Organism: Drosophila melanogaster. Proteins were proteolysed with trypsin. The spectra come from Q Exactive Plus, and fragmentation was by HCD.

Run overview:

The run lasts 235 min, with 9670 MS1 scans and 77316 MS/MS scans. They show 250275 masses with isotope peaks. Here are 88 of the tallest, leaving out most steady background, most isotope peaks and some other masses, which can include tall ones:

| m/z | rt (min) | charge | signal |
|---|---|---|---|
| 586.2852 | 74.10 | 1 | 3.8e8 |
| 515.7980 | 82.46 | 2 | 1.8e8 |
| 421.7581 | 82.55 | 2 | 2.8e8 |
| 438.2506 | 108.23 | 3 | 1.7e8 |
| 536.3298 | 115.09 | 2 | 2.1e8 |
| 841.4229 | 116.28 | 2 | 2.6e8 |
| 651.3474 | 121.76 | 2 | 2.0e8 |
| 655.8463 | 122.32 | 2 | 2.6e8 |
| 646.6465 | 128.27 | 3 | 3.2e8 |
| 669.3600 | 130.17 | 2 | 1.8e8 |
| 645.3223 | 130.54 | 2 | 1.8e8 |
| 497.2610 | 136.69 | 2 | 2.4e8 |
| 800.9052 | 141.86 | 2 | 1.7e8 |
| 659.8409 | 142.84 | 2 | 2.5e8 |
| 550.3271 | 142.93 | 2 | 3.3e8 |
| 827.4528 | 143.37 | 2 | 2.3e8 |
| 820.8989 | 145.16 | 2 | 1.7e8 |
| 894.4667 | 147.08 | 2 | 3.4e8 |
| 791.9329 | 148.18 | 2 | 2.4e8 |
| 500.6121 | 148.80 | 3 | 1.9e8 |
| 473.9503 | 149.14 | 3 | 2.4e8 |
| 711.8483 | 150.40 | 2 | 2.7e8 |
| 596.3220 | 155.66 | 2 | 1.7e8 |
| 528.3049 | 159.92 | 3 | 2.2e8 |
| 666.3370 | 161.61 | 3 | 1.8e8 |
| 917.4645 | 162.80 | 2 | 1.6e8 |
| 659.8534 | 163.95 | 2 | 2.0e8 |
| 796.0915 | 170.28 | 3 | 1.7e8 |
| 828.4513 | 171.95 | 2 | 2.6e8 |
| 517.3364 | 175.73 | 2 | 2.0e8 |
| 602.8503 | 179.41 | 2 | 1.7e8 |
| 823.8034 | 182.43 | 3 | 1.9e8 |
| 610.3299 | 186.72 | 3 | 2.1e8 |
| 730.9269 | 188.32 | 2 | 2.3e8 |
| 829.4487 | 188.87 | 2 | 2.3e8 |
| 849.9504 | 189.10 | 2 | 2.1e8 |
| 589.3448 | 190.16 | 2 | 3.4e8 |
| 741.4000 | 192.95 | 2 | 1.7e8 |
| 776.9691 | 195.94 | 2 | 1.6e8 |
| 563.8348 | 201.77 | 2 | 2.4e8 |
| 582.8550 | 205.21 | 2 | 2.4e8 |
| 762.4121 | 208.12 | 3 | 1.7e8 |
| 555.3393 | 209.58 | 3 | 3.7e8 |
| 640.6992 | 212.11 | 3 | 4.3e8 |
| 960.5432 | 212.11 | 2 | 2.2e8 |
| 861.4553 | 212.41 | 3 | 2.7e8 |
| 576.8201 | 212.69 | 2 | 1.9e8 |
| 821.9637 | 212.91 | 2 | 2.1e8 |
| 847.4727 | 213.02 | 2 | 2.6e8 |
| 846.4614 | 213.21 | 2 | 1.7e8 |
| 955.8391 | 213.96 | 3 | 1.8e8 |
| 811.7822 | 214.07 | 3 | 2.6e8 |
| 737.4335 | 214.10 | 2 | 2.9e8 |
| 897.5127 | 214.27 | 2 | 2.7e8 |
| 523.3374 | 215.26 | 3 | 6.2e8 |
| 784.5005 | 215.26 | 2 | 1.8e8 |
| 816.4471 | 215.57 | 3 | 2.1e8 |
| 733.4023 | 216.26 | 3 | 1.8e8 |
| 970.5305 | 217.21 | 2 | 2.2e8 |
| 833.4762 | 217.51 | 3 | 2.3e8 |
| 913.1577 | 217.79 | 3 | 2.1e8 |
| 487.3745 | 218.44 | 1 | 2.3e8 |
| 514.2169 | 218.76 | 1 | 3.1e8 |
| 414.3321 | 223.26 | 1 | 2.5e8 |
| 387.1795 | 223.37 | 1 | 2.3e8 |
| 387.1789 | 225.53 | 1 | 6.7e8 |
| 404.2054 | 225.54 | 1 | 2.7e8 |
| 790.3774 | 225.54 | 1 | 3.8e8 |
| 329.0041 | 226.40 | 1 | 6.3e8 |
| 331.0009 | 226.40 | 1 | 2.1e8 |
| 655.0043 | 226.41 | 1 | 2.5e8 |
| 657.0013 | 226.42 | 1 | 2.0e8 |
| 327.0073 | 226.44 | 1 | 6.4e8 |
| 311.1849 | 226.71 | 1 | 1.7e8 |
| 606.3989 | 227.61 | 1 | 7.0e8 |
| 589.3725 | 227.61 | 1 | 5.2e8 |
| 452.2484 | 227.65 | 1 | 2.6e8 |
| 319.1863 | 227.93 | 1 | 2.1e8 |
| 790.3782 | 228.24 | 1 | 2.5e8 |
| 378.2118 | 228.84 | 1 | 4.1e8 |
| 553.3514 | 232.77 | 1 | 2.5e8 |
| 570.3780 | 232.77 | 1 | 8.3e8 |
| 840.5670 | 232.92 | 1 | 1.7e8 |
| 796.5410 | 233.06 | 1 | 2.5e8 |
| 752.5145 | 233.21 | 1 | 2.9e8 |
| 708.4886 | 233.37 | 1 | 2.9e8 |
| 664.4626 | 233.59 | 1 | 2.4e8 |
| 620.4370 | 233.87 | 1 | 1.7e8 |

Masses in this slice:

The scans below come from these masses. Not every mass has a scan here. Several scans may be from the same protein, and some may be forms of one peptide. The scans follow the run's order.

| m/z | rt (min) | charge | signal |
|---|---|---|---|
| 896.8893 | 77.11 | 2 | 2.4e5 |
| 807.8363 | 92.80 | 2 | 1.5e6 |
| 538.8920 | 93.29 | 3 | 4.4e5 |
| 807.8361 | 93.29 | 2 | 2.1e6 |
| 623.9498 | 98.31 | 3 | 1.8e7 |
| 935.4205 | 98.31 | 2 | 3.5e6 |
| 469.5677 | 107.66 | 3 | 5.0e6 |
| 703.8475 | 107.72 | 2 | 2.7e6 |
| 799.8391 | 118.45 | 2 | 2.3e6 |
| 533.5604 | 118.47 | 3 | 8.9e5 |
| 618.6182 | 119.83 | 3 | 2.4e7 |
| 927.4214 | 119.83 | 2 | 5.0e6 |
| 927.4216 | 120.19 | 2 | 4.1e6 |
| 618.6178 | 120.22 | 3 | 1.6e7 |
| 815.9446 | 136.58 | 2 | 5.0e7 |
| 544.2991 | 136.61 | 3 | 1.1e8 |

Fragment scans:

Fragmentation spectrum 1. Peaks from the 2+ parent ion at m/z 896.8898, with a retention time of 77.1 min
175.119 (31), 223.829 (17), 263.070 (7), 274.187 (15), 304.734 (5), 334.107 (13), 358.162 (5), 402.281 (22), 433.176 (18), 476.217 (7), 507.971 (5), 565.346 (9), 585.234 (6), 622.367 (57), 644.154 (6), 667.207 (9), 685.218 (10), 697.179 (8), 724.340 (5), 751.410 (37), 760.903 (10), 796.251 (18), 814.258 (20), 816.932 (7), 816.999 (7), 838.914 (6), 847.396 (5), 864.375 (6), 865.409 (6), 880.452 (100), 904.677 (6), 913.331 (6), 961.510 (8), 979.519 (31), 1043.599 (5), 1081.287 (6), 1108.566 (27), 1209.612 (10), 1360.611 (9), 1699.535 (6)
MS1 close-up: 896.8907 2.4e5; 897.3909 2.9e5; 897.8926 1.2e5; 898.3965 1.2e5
Peak annotations:
y1 +R	175.119
y2 +V	274.187
y3 +K	402.281
y4 +Y	565.346
y5 +G	622.367
y6 +E	751.410
y7 +E	880.452
y8 +V	979.519
y9 +E	1108.566
y10 +T	1209.612
y11 +C[+47.9847]	1360.611
b4	433.176
b6 +C[+47.9847]T	685.218
b7 +E	814.258
b8 +V	913.331
y8-H2O	961.510
b6-H2O	667.207
b7-H2O	796.251
internal M[+15.9949]D	263.070
internal AM[+15.9949]D	334.107
internal EVE	358.162
ID: VAM[+15.9949]DC[+47.9847]TEVEEGYKVR (highly likely, 90%)
From: Filamin-A (cher, Q9VEN1)

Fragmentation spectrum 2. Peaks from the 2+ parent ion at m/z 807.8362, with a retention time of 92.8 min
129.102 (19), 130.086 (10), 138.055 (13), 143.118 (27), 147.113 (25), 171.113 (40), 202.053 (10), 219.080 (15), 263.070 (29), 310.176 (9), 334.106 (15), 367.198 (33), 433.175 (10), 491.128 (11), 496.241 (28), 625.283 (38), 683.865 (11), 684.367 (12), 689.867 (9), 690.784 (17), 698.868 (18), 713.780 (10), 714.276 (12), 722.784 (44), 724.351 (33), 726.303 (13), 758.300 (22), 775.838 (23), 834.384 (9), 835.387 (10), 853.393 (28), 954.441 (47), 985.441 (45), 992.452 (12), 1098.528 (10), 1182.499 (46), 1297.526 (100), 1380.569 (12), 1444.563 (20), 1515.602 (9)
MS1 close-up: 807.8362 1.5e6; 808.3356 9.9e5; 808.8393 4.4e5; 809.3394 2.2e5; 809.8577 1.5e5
Peak annotations:
y1 +K	147.113
y2 +Y	310.176
y3 +G	367.198
y4 +E	496.241
y5 +E	625.283
y6 +V	724.351
y7 +E	853.393
y8 +T	954.441
y9 +C[+125.0477]	1182.499
y10 +D	1297.526
y11 +M[+15.9949]	1444.563
y11++	722.784
y12 +A	1515.602
y12++	758.300
b2 +VA	171.113
b4 +M[+15.9949]D	433.175
y1-H2O	129.102
y1-NH3	130.086
y7-H2O	835.387
y11-CH4SO	1380.569
y11-CH4SO++	690.784
y11-H2O++	713.780
y11-NH3++	714.276
y12-CH4SO++	726.303
a2	143.118
prec-CH4SO++	775.838
internal AM[+15.9949]	219.080
internal M[+15.9949]D	263.070
internal AM[+15.9949]D	334.106
internal M[+15.9949]DC[+125.0477]	491.128
ID: VAM[+15.9949]DC[+125.0477]TEVEEGYK (almost certain, 99%)
From: Filamin-A (cher, Q9VEN1)

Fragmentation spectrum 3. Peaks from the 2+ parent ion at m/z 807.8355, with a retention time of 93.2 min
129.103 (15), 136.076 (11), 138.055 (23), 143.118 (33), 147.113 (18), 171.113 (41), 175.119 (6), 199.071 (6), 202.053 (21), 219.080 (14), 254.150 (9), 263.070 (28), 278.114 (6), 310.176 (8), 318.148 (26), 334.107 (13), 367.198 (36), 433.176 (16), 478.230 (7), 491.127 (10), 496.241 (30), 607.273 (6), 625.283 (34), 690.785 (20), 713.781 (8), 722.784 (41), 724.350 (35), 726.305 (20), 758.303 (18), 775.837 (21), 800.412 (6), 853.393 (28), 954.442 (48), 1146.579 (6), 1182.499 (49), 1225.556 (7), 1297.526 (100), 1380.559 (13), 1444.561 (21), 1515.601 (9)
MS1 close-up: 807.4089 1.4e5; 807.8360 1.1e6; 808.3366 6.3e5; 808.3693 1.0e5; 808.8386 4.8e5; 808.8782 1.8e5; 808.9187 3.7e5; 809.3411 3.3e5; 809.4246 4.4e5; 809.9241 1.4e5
The same precursor as scan 2 and at about the same time. Recurring here: that scan's y7, y8, y9, y10, y11, y11++, y12 and y12++.
Peak annotations:
y1 +K	147.113
y2 +Y	310.176
y3 +G	367.198
y4 +E	496.241
y5 +E	625.283
y6 +V	724.350
y7 +E	853.393
y8 +T	954.442
y9 +C[+125.0477]	1182.499
y10 +D	1297.526
y11 +M[+15.9949]	1444.561
y11++	722.784
y12 +A	1515.601
y12++	758.303
b2 +VA	171.113
b3 +M[+15.9949]	318.148
b4 +D	433.176
y1-H2O	129.103
y4-H2O	478.230
y5-H2O	607.273
y11-CH4SO	1380.559
y11-CH4SO++	690.785
y11-H2O++	713.781
y12-CH4SO++	726.305
b3-CH4SO	254.150
a2	143.118
prec-CH4SO++	775.837
internal AM[+15.9949]	219.080
internal M[+15.9949]D	263.070
internal AM[+15.9949]D	334.107
internal M[+15.9949]DC[+125.0477]	491.127
Y immonium	136.076
ID: VAM[+15.9949]DC[+125.0477]TEVEEGYK (almost certain, 99%)
From: Filamin-A (cher, Q9VEN1)

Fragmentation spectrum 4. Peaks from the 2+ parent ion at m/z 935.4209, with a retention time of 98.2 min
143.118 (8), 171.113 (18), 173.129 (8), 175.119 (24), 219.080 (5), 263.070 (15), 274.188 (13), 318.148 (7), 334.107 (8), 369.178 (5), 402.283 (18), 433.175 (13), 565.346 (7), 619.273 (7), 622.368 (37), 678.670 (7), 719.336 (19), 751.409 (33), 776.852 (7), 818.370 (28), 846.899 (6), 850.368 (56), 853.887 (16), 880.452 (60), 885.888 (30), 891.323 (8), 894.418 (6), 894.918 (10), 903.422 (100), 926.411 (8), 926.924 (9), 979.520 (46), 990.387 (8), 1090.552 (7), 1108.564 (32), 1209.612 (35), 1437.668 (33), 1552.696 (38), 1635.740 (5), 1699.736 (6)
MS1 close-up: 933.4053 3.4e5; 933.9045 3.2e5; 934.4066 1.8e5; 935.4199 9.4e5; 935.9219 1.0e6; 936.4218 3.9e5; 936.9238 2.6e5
Against scan 1, this peptide measures about 77.06 Da heavier. Recurring here: that scan's y3, y4, y5, y6, y7, y8, y9 and y10. Moved by the same mass: that scan's b7 to 891.323, b8 to 990.387, y11 to 1437.668.
Peak annotations:
y1 +R	175.119
y2 +V	274.188
y3 +K	402.283
y4 +Y	565.346
y5 +G	622.368
y6 +E	751.409
y7 +E	880.452
y8 +V	979.520
y9 +E	1108.564
y10 +T	1209.612
y11 +C[+125.0477]	1437.668
y11++	719.336
y12 +D	1552.696
y12++	776.852
y13 +M[+15.9949]	1699.736
y13++	850.368
y14++ +A	885.888
b2 +VA	171.113
b3 +M[+15.9949]	318.148
b4 +D	433.175
b7 +C[+125.0477]TE	891.323
b8 +V	990.387
y9-H2O	1090.552
y13-CH4SO	1635.740
y13-CH4SO++	818.370
y14-CH4SO++	853.887
b4-CH4SO	369.178
a2	143.118
prec-CH4SO++	903.422
prec-H2O++	926.411
internal AM[+15.9949]	219.080
internal M[+15.9949]D	263.070
internal AM[+15.9949]D	334.107
ID: VAM[+15.9949]DC[+125.0477]TEVEEGYKVR (almost certain, 99%)
From: Filamin-A (cher, Q9VEN1)

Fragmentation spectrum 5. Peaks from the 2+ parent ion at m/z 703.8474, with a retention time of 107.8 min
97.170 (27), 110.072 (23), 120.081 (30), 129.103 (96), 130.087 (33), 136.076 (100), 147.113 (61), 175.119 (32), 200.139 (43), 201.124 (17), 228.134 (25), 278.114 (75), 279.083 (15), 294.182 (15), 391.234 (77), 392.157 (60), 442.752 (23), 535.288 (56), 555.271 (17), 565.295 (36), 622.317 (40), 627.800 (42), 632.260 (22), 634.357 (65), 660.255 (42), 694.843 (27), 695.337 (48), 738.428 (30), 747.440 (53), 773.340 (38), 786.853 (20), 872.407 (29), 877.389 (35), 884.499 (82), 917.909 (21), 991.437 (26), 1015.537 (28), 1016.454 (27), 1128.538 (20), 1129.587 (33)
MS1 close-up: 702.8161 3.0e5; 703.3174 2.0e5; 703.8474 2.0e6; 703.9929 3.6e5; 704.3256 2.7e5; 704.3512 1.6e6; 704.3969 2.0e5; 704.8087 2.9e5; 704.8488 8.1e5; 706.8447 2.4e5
Peak annotations:
y1 +K	147.113
y2 +F	294.182
y3 +P	391.234
y5 +GS	535.288
y6 +V	634.357
y7 +I	747.440
y8 +H	884.499
y8++	442.752
y9 +M	1015.537
y10 +N	1129.587
y10++	565.295
y11++ +N	622.317
b2 +YN	278.114
b3 +N	392.157
b5 +MH	660.255
b6 +I	773.340
b7 +V	872.407
b9 +GS	1016.454
y1-H2O	129.103
y1-NH3	130.087
a5	632.260
prec-H2O++	694.843
prec-NH3++	695.337
H immonium	110.072
F immonium	120.081
Y immonium	136.076
ID: YNNMHIVGSPFK (almost certain, 99%)
From: Filamin-A (cher, Q9VEN1)

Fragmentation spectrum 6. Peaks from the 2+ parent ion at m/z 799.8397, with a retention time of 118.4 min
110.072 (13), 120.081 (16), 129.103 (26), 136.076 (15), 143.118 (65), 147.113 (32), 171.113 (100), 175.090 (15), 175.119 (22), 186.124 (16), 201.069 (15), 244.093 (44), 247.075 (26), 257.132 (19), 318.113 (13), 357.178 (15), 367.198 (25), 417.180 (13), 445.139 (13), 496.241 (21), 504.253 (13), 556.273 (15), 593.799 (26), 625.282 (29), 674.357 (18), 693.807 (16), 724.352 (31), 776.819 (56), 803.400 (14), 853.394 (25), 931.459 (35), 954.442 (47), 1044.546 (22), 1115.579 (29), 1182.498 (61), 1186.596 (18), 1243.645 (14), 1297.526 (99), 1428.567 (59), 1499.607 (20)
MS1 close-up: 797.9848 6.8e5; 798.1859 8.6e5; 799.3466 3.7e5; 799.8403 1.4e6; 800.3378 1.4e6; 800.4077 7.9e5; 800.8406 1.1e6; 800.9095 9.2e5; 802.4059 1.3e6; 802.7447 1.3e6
Relative to scan 3, this peptide measures about 15.99 Da lighter. The peaks in common include scan 3's y3, y4, y5, y6, y7, y8, y9 and y10. Moved by the same mass: that scan's b4 to 417.180, y11 to 1428.567, y12 to 1499.607.
Peak annotations:
y1 +K	147.113
y3 +GY	367.198
y4 +E	496.241
y5 +E	625.282
y6 +V	724.352
y7 +E	853.394
y8 +T	954.442
y9 +C[+125.0477]	1182.498
y10 +D	1297.526
y11 +M	1428.567
y12 +A	1499.607
b2 +VA	171.113
b4 +MD	417.180
y1-H2O	129.103
a2	143.118
internal MD	247.075
internal AMD	318.113
internal DC[+125.0477]T	445.139
Y immonium	136.076
ID: VAMDC[+125.0477]TEVEEGYK (almost certain, 99%)
From: Filamin-A (cher, Q9VEN1)

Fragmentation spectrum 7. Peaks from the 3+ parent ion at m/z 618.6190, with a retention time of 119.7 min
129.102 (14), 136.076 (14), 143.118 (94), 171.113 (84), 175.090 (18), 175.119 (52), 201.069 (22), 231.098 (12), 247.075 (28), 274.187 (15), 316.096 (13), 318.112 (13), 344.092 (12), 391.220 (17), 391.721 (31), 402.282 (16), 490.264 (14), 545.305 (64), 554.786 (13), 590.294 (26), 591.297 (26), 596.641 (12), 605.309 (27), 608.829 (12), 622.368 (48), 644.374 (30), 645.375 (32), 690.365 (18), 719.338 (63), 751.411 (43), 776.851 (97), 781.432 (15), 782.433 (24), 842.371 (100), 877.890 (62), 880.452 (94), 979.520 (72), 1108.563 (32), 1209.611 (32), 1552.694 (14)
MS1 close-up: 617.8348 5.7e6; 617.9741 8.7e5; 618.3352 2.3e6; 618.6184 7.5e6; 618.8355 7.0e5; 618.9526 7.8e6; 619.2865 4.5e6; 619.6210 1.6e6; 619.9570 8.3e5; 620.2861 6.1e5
Compared with scan 4, the neutral mass is about 15.99 Da lighter. The peaks in common include scan 4's y6, y7, y8, y9, y10, y11++, y12 and y12++. Shifted by that mass, divided by the ion's charge: that scan's y13++ to 842.371, y14++ to 877.890.
Peak annotations:
y1 +R	175.119
y2 +V	274.187
y3 +K	402.282
y5 +GY	622.368
y6 +E	751.411
y7 +E	880.452
y8 +V	979.520
y8++	490.264
y9 +E	1108.563
y9++	554.786
y10 +T	1209.611
y10++	605.309
y11++ +C[+125.0477]	719.338
y12 +D	1552.694
y12++	776.851
y13++ +M	842.371
y14++ +A	877.890
b2 +VA	171.113
a2	143.118
internal TE	231.098
internal MD	247.075
internal DC[+125.0477]-CO	316.096
internal AMD	318.112
internal DC[+125.0477]	344.092
Y immonium	136.076
ID: VAMDC[+125.0477]TEVEEGYKVR (almost certain, 99%)
From: Filamin-A (cher, Q9VEN1)

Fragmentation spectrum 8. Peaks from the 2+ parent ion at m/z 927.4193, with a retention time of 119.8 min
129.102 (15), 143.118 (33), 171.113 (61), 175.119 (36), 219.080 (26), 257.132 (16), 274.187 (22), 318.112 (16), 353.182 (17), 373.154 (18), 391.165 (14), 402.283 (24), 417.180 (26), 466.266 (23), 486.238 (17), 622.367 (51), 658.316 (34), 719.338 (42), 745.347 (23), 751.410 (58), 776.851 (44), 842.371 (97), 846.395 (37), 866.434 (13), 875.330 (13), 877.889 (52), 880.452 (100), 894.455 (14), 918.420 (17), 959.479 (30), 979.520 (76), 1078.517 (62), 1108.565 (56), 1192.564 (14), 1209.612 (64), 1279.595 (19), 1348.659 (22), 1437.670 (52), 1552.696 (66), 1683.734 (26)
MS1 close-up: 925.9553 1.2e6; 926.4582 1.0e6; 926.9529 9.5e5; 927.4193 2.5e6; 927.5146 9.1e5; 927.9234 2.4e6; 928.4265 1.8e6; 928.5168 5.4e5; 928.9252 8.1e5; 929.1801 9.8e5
Same neutral mass as scan 7, at another charge and at about the same time. Shared peaks include scan 7's y8, y9, y10, y11++, y12, y12++, y13++ and y14++.
Peak annotations:
y1 +R	175.119
y2 +V	274.187
y3 +K	402.283
y5 +GY	622.367
y6 +E	751.410
y7 +E	880.452
y8 +V	979.520
y9 +E	1108.565
y10 +T	1209.612
y11 +C[+125.0477]	1437.670
y11++	719.338
y12 +D	1552.696
y12++	776.851
y13 +M	1683.734
y13++	842.371
y14++ +A	877.889
b2 +VA	171.113
b4 +MD	417.180
b7 +C[+125.0477]TE	875.330
a2	143.118
prec-H2O++	918.420
internal AMD	318.112
ID: VAMDC[+125.0477]TEVEEGYKVR (highly likely, 90%)
From: Filamin-A (cher, Q9VEN1)
Probable co-eluting peptide: AM[+15.9949]ATIM[+15.9949]QIITSPNADNK, 2+, precursor 925.95. Ions: b2 219.080, b4 391.165, y6 658.316, y7 745.347, y8 846.395, y9 959.479

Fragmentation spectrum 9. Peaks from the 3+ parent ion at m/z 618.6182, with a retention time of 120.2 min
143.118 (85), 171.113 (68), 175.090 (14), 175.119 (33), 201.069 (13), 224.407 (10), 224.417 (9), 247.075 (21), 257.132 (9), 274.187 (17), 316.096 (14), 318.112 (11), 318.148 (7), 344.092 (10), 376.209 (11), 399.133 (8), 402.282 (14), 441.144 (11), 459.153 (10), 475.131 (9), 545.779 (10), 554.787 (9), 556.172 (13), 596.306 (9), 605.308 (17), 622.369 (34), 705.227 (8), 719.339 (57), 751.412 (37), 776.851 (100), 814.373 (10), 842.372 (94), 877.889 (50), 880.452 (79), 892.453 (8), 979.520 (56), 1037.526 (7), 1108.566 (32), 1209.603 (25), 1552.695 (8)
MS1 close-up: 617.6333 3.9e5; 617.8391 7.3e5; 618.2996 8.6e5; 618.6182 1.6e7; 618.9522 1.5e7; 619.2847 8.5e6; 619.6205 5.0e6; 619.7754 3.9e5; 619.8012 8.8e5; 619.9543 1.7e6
The same precursor as scan 7 and at about the same time. Recurring here: scan 7's y9++, y10, y10++, y11++, y12, y12++, y13++ and y14++.
Peak annotations:
y1 +R	175.119
y2 +V	274.187
y3 +K	402.282
y5 +GY	622.369
y6 +E	751.412
y6++	376.209
y7 +E	880.452
y8 +V	979.520
y9 +E	1108.566
y9++	554.787
y10 +T	1209.603
y10++	605.308
y11++ +C[+125.0477]	719.339
y12 +D	1552.695
y12++	776.851
y13++ +M	842.372
y14++ +A	877.889
b2 +VA	171.113
y9-H2O++	545.779
y10-H2O++	596.306
a2	143.118
internal MD	247.075
internal DC[+125.0477]-CO	316.096
internal AMD	318.112
internal DC[+125.0477]	344.092
internal C[+125.0477]TE-H2O	441.144
internal C[+125.0477]TE	459.153
internal MDC[+125.0477]	475.131
ID: VAMDC[+125.0477]TEVEEGYKVR (almost certain, 99%)
From: Filamin-A (cher, Q9VEN1)

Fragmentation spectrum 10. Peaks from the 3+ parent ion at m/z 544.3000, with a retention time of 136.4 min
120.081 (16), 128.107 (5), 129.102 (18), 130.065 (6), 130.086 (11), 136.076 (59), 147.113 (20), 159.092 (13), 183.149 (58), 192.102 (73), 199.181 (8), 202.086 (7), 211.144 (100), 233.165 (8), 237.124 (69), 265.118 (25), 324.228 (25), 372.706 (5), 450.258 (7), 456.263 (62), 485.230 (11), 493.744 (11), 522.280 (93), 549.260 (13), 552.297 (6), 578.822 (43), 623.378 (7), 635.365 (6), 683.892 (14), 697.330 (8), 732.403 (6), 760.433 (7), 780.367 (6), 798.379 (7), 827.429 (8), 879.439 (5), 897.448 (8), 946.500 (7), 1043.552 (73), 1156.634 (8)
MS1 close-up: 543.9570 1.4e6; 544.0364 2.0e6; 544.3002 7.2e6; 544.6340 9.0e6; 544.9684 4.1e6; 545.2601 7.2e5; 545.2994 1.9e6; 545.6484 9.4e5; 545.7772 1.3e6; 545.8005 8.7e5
Peak annotations:
y1 +K	147.113
y5	623.378
y6 +H	760.433
y8 +GE	946.500
y9 +P	1043.552
y9++	522.280
y10 +L	1156.634
y10++	578.822
y11++ +L	635.365
y12++ +P	683.892
y12+++	456.263
b2 +YT	265.118
y1-H2O	129.102
y1-NH3	130.086
a2	237.124
internal PL-CO	183.149
internal PL	211.144
internal PLL	324.228
internal PGEHYI	697.330
Y immonium	136.076
ID: YTPLLPGEHYITVK (almost certain, 99%)
From: Filamin-A (cher, Q9VEN1)

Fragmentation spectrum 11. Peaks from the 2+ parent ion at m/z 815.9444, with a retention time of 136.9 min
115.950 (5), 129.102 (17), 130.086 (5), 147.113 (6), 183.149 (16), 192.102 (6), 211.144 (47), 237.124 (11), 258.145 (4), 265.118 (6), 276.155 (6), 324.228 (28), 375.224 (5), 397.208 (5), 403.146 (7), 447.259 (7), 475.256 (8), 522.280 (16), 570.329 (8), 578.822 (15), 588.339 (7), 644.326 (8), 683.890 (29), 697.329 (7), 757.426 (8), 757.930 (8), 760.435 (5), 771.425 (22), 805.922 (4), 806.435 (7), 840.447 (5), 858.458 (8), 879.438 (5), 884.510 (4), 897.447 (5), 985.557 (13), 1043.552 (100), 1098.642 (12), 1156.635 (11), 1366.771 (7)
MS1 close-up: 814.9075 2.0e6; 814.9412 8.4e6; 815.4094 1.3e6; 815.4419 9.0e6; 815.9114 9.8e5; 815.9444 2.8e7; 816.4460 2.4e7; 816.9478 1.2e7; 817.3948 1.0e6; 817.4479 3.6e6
The same neutral mass as scan 10, in a different charge state and at about the same time. Shared peaks include scan 10's b2, y1, y6, y9, y9++, y10, y10++ and y12++.
Peak annotations:
y1 +K	147.113
y6	760.435
y9 +PGE	1043.552
y9++	522.280
y10 +L	1156.635
y10++	578.822
y12 +PL	1366.771
y12++	683.890
b2 +YT	265.118
b4 +PL	475.256
b5 +L	588.339
y1-H2O	129.102
y1-NH3	130.086
b5-H2O	570.329
a2	237.124
a4	447.259
internal PL-CO	183.149
internal PL	211.144
internal PLL	324.228
internal LPGE	397.208
internal PGEHYI	697.329
ID: YTPLLPGEHYITVK (highly likely, 90%)
From: Filamin-A (cher, Q9VEN1)

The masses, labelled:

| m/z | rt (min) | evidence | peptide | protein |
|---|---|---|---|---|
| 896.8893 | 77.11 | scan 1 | VAM[+15.9949]DC[+47.9847]TEVEEGYKVR | cher |
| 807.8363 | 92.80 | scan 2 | VAM[+15.9949]DC[+125.0477]TEVEEGYK | cher |
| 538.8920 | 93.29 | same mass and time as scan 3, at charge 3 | VAM[+15.9949]DC[+125.0477]TEVEEGYK | cher |
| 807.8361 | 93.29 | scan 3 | VAM[+15.9949]DC[+125.0477]TEVEEGYK | cher |
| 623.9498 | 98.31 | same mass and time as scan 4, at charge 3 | VAM[+15.9949]DC[+125.0477]TEVEEGYKVR | cher |
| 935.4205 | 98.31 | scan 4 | VAM[+15.9949]DC[+125.0477]TEVEEGYKVR | cher |
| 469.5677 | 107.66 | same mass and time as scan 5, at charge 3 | YNNMHIVGSPFK | cher |
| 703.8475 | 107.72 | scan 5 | YNNMHIVGSPFK | cher |
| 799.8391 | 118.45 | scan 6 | VAMDC[+125.0477]TEVEEGYK | cher |
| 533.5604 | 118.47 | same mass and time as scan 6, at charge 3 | VAMDC[+125.0477]TEVEEGYK | cher |
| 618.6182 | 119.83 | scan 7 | VAMDC[+125.0477]TEVEEGYKVR | cher |
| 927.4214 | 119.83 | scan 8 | VAMDC[+125.0477]TEVEEGYKVR | cher |
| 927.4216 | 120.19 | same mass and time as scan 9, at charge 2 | VAMDC[+125.0477]TEVEEGYKVR | cher |
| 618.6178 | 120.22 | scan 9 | VAMDC[+125.0477]TEVEEGYKVR | cher |
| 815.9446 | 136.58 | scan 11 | YTPLLPGEHYITVK | cher |
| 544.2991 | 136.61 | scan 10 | YTPLLPGEHYITVK | cher |

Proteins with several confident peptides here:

- Scans 1, 2, 3, 4, 5, 6, 7, 8, 9, 10 and 11: 4 peptides of Filamin-A (cher, Q9VEN1). These scans cover residues 2036-2076 of its 2210 residues.